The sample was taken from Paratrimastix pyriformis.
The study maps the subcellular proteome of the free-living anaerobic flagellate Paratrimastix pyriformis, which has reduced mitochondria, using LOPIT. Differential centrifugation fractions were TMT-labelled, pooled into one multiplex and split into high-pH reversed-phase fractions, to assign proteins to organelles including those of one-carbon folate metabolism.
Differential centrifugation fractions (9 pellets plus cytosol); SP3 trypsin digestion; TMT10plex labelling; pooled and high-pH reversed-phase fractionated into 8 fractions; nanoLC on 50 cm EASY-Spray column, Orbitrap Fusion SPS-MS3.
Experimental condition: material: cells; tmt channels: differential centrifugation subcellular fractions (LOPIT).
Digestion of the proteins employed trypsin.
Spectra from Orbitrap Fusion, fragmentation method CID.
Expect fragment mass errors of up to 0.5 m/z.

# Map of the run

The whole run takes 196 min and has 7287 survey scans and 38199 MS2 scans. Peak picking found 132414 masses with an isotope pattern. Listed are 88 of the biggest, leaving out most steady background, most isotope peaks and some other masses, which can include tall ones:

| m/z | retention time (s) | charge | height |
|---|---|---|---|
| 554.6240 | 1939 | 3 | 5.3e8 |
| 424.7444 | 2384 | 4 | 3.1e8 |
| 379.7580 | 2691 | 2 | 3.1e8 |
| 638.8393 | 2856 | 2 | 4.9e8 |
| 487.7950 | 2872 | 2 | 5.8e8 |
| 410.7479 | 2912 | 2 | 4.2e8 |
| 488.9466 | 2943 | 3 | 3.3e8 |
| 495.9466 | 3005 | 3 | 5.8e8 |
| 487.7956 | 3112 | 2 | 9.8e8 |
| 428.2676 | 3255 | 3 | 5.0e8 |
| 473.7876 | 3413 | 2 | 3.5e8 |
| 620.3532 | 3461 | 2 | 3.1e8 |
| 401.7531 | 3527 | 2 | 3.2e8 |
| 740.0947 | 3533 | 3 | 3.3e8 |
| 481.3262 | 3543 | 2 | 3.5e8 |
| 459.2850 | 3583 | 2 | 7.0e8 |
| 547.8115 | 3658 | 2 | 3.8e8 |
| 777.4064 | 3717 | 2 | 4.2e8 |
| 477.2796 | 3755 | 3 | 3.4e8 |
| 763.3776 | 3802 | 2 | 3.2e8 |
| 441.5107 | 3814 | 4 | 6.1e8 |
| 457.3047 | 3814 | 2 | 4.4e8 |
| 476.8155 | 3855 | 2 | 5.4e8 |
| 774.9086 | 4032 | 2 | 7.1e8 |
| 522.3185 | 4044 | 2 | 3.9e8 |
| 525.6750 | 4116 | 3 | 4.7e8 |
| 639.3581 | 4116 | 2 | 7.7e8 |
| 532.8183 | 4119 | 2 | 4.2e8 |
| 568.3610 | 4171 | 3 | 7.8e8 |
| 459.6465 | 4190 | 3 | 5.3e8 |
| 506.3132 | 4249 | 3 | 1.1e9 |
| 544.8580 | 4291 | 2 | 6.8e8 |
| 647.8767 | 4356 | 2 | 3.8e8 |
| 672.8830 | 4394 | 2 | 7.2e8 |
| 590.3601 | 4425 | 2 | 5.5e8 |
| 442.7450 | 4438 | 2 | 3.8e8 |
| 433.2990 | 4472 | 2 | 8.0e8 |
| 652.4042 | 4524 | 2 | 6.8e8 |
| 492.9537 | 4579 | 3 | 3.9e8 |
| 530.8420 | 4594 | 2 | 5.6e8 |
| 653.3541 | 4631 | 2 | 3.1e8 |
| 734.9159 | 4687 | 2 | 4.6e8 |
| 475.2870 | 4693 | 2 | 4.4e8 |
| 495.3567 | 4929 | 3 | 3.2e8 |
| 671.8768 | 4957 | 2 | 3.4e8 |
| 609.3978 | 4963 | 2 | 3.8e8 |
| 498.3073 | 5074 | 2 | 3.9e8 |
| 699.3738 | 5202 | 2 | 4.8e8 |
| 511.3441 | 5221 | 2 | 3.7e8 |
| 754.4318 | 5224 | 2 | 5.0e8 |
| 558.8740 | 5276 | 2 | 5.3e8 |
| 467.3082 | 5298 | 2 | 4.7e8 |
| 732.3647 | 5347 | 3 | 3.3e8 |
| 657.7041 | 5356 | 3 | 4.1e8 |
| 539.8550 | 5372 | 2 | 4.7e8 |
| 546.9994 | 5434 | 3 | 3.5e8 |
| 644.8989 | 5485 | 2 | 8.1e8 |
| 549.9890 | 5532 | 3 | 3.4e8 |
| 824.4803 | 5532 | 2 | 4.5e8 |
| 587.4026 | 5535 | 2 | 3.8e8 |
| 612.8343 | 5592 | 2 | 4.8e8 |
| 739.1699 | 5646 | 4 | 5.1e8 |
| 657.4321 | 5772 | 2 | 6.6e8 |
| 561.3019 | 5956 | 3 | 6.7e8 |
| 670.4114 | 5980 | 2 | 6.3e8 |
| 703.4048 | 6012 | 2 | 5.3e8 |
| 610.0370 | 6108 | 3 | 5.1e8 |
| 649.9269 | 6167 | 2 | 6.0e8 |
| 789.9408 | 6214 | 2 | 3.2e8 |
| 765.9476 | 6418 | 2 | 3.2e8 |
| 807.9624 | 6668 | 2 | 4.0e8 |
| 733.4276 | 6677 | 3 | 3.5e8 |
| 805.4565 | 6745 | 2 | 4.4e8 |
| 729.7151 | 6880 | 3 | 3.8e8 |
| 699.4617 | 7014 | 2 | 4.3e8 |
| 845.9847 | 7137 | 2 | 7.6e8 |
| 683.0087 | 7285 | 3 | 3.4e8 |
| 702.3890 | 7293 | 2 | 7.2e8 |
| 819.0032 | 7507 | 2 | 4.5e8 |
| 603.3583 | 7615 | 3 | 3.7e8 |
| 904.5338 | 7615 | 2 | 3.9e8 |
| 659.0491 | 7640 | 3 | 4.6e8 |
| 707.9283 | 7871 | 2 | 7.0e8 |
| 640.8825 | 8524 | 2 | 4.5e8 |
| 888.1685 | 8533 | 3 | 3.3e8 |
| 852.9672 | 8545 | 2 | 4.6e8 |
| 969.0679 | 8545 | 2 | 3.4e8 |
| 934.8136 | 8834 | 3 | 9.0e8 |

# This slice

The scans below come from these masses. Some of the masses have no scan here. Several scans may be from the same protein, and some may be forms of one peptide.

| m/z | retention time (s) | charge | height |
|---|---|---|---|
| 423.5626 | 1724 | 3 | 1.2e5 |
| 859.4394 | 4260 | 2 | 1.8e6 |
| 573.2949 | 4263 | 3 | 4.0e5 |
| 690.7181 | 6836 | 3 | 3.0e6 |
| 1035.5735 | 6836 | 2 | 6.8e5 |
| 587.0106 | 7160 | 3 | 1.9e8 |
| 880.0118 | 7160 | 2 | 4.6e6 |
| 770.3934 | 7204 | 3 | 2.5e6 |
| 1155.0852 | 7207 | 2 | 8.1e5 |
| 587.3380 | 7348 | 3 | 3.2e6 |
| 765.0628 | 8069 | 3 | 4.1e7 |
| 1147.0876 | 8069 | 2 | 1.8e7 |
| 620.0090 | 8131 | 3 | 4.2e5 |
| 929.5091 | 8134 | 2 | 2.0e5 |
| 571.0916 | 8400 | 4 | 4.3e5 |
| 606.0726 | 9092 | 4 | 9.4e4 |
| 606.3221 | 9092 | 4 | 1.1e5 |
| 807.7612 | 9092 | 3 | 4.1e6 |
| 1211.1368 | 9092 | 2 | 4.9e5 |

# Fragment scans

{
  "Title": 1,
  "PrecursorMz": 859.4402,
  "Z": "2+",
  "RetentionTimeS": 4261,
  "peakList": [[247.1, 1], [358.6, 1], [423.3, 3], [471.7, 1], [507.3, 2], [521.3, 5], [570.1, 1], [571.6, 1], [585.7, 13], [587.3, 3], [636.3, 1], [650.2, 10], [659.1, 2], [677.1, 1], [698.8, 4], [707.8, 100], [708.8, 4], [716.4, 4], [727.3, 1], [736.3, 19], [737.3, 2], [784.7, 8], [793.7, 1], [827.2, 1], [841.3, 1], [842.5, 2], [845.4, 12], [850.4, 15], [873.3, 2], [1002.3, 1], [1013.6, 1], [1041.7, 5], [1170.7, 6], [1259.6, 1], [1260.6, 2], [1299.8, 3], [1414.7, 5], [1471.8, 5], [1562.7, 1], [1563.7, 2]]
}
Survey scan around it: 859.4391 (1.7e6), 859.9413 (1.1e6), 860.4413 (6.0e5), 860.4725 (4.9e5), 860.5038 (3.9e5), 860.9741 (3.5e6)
Ion assignments: 707.8: b8²⁺, 736.3: b9²⁺, 850.4: precursor-H2O²⁺, 585.7: b6²⁺, 845.4: b3, 650.2: b7²⁺, 784.7: b10²⁺, 1170.7: b6, 1041.7: b5, 1414.7: b8, 521.3: b5²⁺, 1471.8: b9, 716.4: b2, 1299.8: b7, 587.3: b1, 659.1: y6-H2O, 873.3: y8, 247.1: y2
Candidate: (+229.16)-K(+229.16)EEPVEEDGPM
Estimated probability: 99%

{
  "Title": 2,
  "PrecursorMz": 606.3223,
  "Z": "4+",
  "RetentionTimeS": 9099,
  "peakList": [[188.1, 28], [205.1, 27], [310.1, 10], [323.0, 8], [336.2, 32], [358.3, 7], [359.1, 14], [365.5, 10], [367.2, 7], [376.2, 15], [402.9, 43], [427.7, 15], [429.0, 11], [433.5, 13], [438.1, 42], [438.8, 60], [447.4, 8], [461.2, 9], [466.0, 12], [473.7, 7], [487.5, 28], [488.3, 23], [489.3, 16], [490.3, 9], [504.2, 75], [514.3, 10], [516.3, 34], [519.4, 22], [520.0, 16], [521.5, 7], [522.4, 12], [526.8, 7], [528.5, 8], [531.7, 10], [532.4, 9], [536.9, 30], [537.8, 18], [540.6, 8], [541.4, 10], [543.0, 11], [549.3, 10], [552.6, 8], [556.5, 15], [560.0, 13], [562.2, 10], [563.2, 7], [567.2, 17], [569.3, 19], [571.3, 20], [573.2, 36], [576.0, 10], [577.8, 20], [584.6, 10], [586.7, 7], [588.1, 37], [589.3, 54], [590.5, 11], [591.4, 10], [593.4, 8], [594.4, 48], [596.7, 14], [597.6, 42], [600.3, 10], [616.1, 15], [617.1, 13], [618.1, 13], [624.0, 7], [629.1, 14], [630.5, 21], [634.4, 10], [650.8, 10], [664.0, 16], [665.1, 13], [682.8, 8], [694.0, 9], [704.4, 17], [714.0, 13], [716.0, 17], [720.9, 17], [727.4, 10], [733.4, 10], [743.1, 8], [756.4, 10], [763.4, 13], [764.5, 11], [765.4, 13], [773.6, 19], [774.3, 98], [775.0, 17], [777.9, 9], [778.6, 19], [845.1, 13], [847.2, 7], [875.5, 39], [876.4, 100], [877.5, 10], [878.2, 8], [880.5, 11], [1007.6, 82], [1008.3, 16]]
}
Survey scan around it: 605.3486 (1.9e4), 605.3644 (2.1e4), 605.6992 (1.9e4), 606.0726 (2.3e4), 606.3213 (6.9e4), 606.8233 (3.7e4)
Ion assignments: 774.3: y14²⁺, 875.5: b6, 488.3: y4, 359.1: y3 or b1, 596.7: y10²⁺, 845.1: y16²⁺, 733.4: b4
Candidate: (+229.16)-EIFNAAPSAVAFPFIEESPR via the M+1 peak
Estimated probability: 85%
Close rivals: anything else (prob. 15%)

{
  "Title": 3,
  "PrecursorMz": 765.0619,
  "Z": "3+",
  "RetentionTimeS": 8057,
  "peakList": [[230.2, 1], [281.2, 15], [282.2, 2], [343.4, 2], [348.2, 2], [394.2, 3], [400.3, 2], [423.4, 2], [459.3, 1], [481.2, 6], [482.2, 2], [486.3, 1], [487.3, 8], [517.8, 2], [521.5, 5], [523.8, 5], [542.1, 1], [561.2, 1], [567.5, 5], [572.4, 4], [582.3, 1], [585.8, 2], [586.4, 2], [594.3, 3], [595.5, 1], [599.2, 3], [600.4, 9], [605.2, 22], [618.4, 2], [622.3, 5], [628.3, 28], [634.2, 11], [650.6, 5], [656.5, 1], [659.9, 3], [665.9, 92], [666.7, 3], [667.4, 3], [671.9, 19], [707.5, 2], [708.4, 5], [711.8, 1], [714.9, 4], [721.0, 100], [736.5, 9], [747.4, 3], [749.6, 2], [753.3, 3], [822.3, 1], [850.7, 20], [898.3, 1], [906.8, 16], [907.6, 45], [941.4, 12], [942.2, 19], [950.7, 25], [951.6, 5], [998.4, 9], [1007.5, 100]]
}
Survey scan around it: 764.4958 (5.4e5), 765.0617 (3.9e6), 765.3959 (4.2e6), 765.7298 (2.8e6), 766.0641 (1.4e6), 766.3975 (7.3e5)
Compared with scan 1, the neutral mass is about 575.30 Da heavier. Shared peaks include that scan's b5²⁺, b6²⁺, b7²⁺ and b9²⁺.
Ion assignments: 950.7: b13²⁺, 850.7: b11²⁺, 906.8: b12²⁺, 281.2: y2, 941.4: b13-H2O²⁺, 736.5: b9²⁺, 998.4: b14-H2O²⁺ or b14-NH3²⁺, 481.2: y4, 521.5: b5²⁺, 650.6: b7²⁺, 394.2: y3, 594.3: y5, 585.8: b6²⁺, 482.2: y4 isotope, 595.5: y5 isotope
Candidate: (+229.16)-K(+229.16)EEPVEEDGPMLSLFD
Estimated probability: 99%

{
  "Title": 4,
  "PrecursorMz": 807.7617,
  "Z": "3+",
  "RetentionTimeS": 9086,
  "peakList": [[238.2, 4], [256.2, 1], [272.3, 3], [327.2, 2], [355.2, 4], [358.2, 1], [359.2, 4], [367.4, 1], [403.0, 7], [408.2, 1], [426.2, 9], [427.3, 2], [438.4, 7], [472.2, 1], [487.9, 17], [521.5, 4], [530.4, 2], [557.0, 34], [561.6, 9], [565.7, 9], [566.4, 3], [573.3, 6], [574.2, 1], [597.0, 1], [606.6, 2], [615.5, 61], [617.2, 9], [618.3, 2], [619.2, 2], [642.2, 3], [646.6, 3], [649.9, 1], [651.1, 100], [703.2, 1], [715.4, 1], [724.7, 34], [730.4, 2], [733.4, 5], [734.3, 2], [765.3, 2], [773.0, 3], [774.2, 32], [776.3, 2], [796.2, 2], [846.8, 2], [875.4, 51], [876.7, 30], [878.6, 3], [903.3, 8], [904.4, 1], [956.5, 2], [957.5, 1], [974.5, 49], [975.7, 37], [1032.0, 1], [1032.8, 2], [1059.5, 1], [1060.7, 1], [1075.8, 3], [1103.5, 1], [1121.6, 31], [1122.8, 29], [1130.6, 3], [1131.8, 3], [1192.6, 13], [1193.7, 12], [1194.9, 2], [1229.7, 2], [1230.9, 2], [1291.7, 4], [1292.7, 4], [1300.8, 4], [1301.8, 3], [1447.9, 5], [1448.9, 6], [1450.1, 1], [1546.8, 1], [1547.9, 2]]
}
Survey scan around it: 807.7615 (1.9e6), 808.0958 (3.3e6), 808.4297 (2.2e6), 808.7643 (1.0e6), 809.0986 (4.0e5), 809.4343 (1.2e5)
Ion assignments: 651.1: b11²⁺, 615.5: b10²⁺, 875.4: b6, 974.5: y8, 975.7: y18²⁺, 724.7: b12²⁺, 774.2: y14²⁺, 1121.6: y9, 487.9: y8²⁺, 1192.6: y10, 1193.7: y10 isotope, 561.6: y9²⁺, 565.7: b9²⁺, 617.2: y5, 903.3: b15²⁺, 1447.9: b12, 733.4: b4, 1291.7: y11, 1300.8: b11, 1301.8: b11 isotope, 1130.6: b9, 646.6: y11²⁺, 272.3: y2, 773.0: b13²⁺, 730.4: y6, 1229.7: b10, 956.5: y8-H2O, 618.3: y5 isotope, 1230.9: b10 isotope, 734.3: b4 isotope, 1546.8: y14, 957.5: y8-H2O isotope
Candidate: (+229.16)-EIFNAAPSAVAFPFIEESPR
Estimated probability: 99%

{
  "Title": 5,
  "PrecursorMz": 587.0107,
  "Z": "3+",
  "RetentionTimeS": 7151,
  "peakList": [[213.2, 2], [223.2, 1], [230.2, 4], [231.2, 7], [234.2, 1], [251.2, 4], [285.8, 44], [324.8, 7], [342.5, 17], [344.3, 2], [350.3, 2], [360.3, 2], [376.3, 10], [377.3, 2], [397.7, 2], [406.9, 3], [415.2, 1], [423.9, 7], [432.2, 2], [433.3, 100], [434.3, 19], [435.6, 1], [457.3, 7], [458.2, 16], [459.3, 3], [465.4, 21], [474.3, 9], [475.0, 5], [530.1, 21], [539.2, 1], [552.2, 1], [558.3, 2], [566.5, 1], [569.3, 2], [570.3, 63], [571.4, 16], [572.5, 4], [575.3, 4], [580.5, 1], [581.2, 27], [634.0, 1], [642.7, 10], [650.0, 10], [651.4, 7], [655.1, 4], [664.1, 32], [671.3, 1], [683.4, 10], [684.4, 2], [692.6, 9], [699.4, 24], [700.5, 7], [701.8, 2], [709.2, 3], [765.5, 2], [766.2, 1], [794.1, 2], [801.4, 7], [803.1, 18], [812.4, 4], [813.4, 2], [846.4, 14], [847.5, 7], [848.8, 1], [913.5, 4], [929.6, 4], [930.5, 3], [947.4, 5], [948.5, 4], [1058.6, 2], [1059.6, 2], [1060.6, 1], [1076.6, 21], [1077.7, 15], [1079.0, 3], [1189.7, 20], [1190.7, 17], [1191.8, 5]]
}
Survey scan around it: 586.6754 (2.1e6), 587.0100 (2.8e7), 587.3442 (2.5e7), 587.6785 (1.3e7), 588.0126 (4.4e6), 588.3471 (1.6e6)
Ion assignments: 433.3: y2, 570.3: y3, 285.8: y3²⁺, 664.1: b9²⁺, 581.2: precursor-H2O³⁺, 699.4: b4, 465.4: b6-H2O²⁺, 1076.6: b7, 1189.7: b8, 434.3: y2 isotope, 342.5: y4²⁺, 1190.7: b8 isotope, 458.2: b2, 571.4: y3 isotope, 1077.7: b7 isotope, 846.4: b5, 376.3: y1, 683.4: y4, 474.3: b6²⁺, 692.6: b10²⁺, 700.5: b4 isotope, 847.5: b5 isotope, 651.4: y9²⁺, 457.3: y6²⁺, 423.9: b5²⁺, 947.4: b6, 929.6: b6-H2O, 948.5: b6 isotope, 812.4: y5, 913.5: y6, 459.3: b2 isotope, 406.9: y5²⁺, 684.4: y4 isotope, 397.7: y5-H2O²⁺, 1058.6: b7-H2O, 377.3: y1 isotope, 813.4: y5 isotope, 1059.6: b7-H2O isotope
Candidate: (+229.16)-LDQLFTELHGK(+229.16)
Estimated probability: 99%

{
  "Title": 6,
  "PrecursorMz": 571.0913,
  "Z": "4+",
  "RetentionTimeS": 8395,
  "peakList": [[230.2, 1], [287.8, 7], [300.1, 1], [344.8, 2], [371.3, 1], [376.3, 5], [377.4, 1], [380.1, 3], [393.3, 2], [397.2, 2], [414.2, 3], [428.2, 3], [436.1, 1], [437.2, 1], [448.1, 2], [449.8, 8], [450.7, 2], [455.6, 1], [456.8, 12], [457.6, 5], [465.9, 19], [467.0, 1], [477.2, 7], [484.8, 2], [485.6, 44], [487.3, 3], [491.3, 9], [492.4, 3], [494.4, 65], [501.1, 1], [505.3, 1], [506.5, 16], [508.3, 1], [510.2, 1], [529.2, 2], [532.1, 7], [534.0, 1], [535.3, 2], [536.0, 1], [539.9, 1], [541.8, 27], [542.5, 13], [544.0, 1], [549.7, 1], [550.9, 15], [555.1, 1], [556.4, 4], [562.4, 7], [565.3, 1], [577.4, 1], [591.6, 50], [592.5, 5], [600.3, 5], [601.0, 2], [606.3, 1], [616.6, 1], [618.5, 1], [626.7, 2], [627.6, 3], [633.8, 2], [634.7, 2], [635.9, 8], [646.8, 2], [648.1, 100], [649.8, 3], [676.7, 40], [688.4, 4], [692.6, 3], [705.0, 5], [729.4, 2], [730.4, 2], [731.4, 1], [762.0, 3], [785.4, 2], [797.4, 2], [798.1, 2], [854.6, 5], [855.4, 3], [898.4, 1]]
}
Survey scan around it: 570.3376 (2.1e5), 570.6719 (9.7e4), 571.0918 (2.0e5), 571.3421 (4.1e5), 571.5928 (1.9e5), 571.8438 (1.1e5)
Ion assignments: 648.1: b10²⁺, 494.4: y8²⁺, 591.6: b9²⁺, 676.7: b11²⁺, 541.8: b8²⁺ or y9-H2O²⁺, 465.9: y7²⁺, 506.5: b7²⁺, 550.9: y9²⁺, 635.9: y11²⁺, 449.8: b6²⁺, 477.2: y2, 705.0: b12²⁺, 600.3: y10²⁺, 376.3: y1, 854.6: b15²⁺, 688.4: y4, 692.6: y12²⁺, 762.0: b13²⁺, 797.4: b14²⁺, 377.4: y1 isotope
Candidate: (+229.16)-HIAAYLLAVLGGNANPTK(+229.16)
Estimated probability: 99%

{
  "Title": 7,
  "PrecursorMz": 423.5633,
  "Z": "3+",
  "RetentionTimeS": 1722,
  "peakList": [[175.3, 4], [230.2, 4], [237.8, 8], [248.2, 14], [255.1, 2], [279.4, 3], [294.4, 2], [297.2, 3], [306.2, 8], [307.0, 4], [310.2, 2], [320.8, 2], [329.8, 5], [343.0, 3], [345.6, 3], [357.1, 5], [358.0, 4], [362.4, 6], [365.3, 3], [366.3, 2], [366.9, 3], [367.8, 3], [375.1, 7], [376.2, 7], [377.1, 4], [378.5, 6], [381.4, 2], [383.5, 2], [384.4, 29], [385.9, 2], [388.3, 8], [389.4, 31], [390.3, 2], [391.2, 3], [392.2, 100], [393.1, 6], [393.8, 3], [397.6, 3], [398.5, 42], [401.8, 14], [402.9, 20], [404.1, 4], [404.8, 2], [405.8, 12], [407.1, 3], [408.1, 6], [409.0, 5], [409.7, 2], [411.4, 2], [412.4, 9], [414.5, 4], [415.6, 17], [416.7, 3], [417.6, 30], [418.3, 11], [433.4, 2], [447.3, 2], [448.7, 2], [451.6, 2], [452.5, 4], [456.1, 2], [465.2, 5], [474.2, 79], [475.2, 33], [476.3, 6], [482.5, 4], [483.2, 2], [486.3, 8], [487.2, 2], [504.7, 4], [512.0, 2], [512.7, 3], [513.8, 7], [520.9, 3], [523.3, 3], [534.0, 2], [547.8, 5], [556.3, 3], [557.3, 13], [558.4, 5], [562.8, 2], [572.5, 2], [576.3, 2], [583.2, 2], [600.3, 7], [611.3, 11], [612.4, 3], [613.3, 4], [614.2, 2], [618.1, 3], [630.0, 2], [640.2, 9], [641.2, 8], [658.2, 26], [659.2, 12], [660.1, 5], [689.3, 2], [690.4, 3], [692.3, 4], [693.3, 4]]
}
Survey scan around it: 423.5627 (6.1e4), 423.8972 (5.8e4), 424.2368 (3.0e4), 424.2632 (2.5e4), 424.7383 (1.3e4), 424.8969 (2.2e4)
Ion assignments: 392.2: y7²⁺, 474.2: y4, 398.5: b6²⁺, 475.2: y4 isotope, 389.4: b6-H2O²⁺, 417.6: precursor-H2O³⁺, 658.2: b5, 557.3: b4, 659.2: b5 isotope, 611.3: y5, 237.8: y4²⁺, 306.2: y5²⁺ or y2, 486.3: b3, 558.4: b4 isotope, 612.4: y5 isotope, 487.2: b3 isotope
Candidate: (+229.16)-GAQATHPAMR
Estimated probability: 99%

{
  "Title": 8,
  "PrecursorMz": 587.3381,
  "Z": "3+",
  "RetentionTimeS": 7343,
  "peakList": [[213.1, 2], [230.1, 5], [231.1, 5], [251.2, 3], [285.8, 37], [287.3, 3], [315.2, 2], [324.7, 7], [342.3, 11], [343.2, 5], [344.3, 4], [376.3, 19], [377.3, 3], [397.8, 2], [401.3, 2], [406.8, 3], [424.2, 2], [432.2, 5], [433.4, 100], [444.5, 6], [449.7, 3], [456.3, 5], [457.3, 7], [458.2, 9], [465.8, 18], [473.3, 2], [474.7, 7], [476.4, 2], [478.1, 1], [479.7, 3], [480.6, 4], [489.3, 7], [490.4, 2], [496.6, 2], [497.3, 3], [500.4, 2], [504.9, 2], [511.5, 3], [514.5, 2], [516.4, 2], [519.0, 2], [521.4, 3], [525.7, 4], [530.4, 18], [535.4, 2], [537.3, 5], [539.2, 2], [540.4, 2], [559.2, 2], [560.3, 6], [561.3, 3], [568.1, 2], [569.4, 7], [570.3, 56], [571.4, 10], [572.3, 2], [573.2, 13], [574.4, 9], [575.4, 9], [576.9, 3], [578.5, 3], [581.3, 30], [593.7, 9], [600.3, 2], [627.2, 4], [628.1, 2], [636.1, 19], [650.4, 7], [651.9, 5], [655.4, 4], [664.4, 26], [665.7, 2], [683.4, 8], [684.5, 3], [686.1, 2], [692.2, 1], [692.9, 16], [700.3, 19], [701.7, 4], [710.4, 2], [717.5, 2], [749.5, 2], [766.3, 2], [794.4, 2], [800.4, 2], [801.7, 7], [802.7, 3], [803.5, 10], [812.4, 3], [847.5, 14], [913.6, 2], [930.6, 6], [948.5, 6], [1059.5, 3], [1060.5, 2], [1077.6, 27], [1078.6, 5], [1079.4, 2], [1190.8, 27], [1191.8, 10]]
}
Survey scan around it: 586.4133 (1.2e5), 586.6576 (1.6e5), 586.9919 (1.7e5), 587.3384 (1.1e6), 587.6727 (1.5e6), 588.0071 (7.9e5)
Compared with scan 5, the neutral mass is about 0.98 Da heavier. Recurring here: scan 5's y2, y3, y3²⁺, y4²⁺, y5, y5²⁺, y6 and y6²⁺.
Ion assignments: 433.4: y2, 570.3: y3, 285.8: y3²⁺, 581.3: precursor-H2O³⁺, 1190.8: b8, 1077.6: b7, 664.4: b9²⁺, 376.3: y1, 700.3: b4, 465.8: b6-H2O²⁺, 530.4: b7-H2O²⁺, 692.9: b10²⁺, 847.5: b5, 342.3: y4²⁺, 571.4: y3 isotope, 1191.8: b8 isotope, 458.2: b2, 683.4: y4 or b4-NH3, 569.4: b3-H2O, 457.3: y6²⁺, 948.5: b6, 1078.6: b7 isotope, 406.8: y5²⁺, 377.3: y1 isotope, 812.4: y5, 913.6: y6
Candidate: (+229.16)-LDQ(+0.98)LFTELHGK(+229.16)
Estimated probability: 95%

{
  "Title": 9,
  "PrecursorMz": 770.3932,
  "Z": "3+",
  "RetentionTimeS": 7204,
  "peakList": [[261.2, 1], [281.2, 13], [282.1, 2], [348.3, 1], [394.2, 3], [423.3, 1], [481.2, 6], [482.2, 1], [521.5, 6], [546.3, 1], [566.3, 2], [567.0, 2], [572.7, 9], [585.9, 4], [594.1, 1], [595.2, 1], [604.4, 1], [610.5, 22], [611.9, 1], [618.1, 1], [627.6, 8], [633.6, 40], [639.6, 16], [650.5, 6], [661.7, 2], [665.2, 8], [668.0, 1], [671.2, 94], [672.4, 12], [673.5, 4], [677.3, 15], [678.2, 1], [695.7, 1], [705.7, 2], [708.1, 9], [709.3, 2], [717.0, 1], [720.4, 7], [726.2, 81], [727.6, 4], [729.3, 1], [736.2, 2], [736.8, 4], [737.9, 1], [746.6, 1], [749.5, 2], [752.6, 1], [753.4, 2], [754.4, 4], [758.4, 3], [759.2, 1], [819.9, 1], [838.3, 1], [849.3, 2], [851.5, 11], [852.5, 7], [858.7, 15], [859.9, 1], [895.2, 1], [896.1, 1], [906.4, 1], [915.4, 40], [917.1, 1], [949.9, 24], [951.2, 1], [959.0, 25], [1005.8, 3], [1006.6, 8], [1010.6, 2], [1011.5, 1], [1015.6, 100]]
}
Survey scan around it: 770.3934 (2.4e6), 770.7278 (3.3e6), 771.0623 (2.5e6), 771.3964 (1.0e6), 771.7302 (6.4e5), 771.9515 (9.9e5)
Relative to scan 3, this peptide measures about 15.99 Da heavier. The peaks in common include scan 3's b5²⁺, b6²⁺, b7²⁺, y2, y3 and y4. Moved by the same mass, divided by the ion's charge: scan 3's b11²⁺ to 858.7.
Ion assignments: 915.4: b12²⁺, 949.9: b13-H2O²⁺ or b13-NH3²⁺, 858.7: b11²⁺, 281.2: y2, 708.1: b8²⁺, 521.5: b5²⁺, 650.5: b7²⁺, 481.2: y4, 727.6: b9-H2O²⁺, 585.9: b6²⁺, 394.2: y3, 1010.6: y9, 482.2: y4 isotope, 1011.5: y9 isotope
Candidate: (+229.16)-K(+229.16)EEPVEEDGPM(+15.99)LSLFD
Estimated probability: 99%

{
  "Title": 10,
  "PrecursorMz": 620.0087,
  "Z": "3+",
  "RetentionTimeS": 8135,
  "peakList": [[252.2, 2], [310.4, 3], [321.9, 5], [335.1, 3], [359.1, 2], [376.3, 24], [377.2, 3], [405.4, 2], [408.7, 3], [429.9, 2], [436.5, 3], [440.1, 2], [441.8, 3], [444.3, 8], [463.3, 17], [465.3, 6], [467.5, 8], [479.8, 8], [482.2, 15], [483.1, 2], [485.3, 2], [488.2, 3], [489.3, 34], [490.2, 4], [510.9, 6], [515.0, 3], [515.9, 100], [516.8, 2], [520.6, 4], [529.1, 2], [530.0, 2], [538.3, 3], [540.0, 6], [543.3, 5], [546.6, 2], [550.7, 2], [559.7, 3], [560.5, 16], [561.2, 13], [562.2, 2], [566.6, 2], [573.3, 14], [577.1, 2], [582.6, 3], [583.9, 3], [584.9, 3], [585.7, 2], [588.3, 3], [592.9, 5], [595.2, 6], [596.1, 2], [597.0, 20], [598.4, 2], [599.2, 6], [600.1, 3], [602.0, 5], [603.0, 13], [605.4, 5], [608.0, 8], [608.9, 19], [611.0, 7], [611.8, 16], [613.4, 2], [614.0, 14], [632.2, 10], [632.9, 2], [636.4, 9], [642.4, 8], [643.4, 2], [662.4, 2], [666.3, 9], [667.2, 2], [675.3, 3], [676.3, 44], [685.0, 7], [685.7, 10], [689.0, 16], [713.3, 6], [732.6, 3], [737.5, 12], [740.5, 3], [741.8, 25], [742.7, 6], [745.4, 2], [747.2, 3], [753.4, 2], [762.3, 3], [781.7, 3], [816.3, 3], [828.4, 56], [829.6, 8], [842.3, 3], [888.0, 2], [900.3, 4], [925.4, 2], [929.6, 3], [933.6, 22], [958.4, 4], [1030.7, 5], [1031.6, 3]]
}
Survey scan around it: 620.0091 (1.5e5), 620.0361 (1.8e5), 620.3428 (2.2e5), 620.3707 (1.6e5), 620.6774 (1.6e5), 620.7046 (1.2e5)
Ion assignments: 515.9: y9²⁺, 828.4: b6, 741.8: y14-NH3²⁺ or y14-H2O²⁺, 933.6: y8, 597.0: b10²⁺, 608.9: y11²⁺, 463.3: b7²⁺, 689.0: b12²⁺, 482.2: y3, 614.0: precursor-H2O³⁺, 573.3: y10²⁺, 632.2: b11²⁺, 666.3: y5, 642.4: b4, 467.5: y8²⁺, 829.6: b6 isotope, 713.3: b5, 595.2: y4, 543.3: b3, 335.1: y2, 925.4: b7, 359.1: b1, 643.4: b4 isotope, 596.1: y4 isotope, 483.1: y3 isotope, 667.2: y5 isotope
Candidate: (+229.16)-EALVADPPGLALFC(+57.02)R
Estimated probability: 99%

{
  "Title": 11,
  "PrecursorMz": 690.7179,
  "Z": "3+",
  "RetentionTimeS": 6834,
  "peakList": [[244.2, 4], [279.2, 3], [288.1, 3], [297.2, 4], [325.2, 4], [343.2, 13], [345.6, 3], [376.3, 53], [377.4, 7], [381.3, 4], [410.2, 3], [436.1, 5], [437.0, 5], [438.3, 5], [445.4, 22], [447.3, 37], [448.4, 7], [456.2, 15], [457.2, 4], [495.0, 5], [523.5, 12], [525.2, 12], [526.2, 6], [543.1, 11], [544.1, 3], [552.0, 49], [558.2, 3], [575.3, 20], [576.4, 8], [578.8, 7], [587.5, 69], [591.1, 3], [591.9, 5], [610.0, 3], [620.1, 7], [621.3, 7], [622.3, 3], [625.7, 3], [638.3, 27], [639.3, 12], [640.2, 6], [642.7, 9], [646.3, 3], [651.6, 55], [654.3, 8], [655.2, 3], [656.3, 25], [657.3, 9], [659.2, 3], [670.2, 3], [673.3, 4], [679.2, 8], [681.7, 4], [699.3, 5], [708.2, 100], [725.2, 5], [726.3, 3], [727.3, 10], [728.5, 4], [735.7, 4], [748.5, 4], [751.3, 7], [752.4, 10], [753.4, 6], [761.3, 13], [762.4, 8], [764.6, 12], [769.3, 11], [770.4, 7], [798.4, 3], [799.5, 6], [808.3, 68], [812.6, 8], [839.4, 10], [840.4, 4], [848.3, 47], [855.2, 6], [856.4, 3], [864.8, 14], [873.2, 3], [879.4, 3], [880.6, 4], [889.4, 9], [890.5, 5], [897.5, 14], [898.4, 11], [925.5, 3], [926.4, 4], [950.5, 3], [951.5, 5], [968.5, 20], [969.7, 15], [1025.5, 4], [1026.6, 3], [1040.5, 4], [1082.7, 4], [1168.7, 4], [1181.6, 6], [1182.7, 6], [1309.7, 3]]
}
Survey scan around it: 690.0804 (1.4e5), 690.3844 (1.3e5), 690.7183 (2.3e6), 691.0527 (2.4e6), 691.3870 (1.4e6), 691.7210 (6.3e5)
Ion assignments: 708.2: y12²⁺, 587.5: y10²⁺, 808.3: y14²⁺, 651.6: y11²⁺, 376.3: y1, 552.0: y9²⁺, 848.3: b17²⁺, 447.3: y2, 638.3: b6-H2O, 656.3: b6, 445.4: y6²⁺, 968.5: b9, 575.3: y3, 456.2: b4, 969.7: b9 isotope, 897.5: b8, 864.8: y15²⁺, 761.3: y5, 343.2: b3, 523.5: y8²⁺, 764.6: y13²⁺, 525.2: b5-H2O, 543.1: b5 or y9-H2O²⁺, 769.3: b7, 839.4: b17-H2O²⁺ or b17-NH3²⁺, 752.4: b7-NH3, 657.3: b6 isotope, 889.4: y6, 576.4: y3 isotope, 762.4: y5 isotope, 812.6: b16²⁺, 377.4: y1 isotope, 448.4: y2 isotope, 1181.6: b12, 753.4: b7-NH3 isotope, 1182.7: b12 isotope, 890.5: y6 isotope, 673.3: y4-NH3, 457.2: b4 isotope, 1082.7: b11, 244.2: b2, 1025.5: b10, 950.5: b9-H2O, 879.4: b8-H2O, 1026.6: b10 isotope, 1309.7: b13
Candidate: ENVISILQAGGVQADQAK(+229.16)
Estimated probability: 99%

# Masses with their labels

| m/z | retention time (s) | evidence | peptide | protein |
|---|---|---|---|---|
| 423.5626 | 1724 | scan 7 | (+229.16)-GAQATHPAMR | ATP-dependent RNA helicase of the SFI superfamily (A0ABQ8ULL2) |
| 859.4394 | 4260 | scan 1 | (+229.16)-K(+229.16)EEPVEEDGPM | Large subunit ribosomal protein LP2 (A0ABQ8UFR8) |
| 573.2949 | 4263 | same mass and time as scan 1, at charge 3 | (+229.16)-K(+229.16)EEPVEEDGPM | Large subunit ribosomal protein LP2 (A0ABQ8UFR8) |
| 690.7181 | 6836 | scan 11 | ENVISILQAGGVQADQAK(+229.16) | Large subunit ribosomal protein LP2 (A0ABQ8UFR8) |
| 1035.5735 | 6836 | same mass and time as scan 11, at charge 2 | ENVISILQAGGVQADQAK(+229.16) | Large subunit ribosomal protein LP2 (A0ABQ8UFR8) |
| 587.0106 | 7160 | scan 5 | (+229.16)-LDQLFTELHGK(+229.16) | Large subunit ribosomal protein LP2 (A0ABQ8UFR8) |
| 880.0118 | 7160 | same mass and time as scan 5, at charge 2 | (+229.16)-LDQLFTELHGK(+229.16) | Large subunit ribosomal protein LP2 (A0ABQ8UFR8) |
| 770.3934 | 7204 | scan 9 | (+229.16)-K(+229.16)EEPVEEDGPM(+15.99)LSLFD | Large subunit ribosomal protein LP2 (A0ABQ8UFR8) |
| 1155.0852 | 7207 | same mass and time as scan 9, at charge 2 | (+229.16)-K(+229.16)EEPVEEDGPM(+15.99)LSLFD | Large subunit ribosomal protein LP2 (A0ABQ8UFR8) |
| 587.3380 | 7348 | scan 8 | (+229.16)-LDQ(+0.98)LFTELHGK(+229.16) | Large subunit ribosomal protein LP2 (A0ABQ8UFR8) |
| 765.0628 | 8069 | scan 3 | (+229.16)-K(+229.16)EEPVEEDGPMLSLFD | Large subunit ribosomal protein LP2 (A0ABQ8UFR8) |
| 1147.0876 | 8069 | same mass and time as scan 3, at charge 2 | (+229.16)-K(+229.16)EEPVEEDGPMLSLFD | Large subunit ribosomal protein LP2 (A0ABQ8UFR8) |
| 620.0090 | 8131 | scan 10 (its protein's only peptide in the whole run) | (+229.16)-EALVADPPGLALFC(+57.02)R | Vacuolar protein sorting-associated protein 8 (A0ABQ8ULM2) (rests on one peptide) |
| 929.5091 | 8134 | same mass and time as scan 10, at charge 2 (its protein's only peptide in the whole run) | (+229.16)-EALVADPPGLALFC(+57.02)R | Vacuolar protein sorting-associated protein 8 (A0ABQ8ULM2) (rests on one peptide) |
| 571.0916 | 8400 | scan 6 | (+229.16)-HIAAYLLAVLGGNANPTK(+229.16) | Large subunit ribosomal protein LP2 (A0ABQ8UFR8) |
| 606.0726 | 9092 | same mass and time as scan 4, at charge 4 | (+229.16)-EIFNAAPSAVAFPFIEESPR | ATP-dependent RNA helicase of the SFI superfamily (A0ABQ8ULL2) |
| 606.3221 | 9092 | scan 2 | (+229.16)-EIFNAAPSAVAFPFIEESPR via the M+1 peak | ATP-dependent RNA helicase of the SFI superfamily (A0ABQ8ULL2) |
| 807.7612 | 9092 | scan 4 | (+229.16)-EIFNAAPSAVAFPFIEESPR | ATP-dependent RNA helicase of the SFI superfamily (A0ABQ8ULL2) |
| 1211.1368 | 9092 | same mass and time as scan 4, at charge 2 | (+229.16)-EIFNAAPSAVAFPFIEESPR | ATP-dependent RNA helicase of the SFI superfamily (A0ABQ8ULL2) |

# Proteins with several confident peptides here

- Scans 1, 3, 5, 6, 8, 9 and 11: 5 peptides of Large subunit ribosomal protein LP2 (PAPYR_6855, A0ABQ8UFR8). These scans cover residues 76-122 and 170-185 of its 185 residues.
- Scans 2, 4 and 7: 2 peptides of ATP-dependent RNA helicase of the SFI superfamily (PAPYR_5363, A0ABQ8ULL2). These scans cover residues 347-356 and 1554-1573 of its 1731 residues.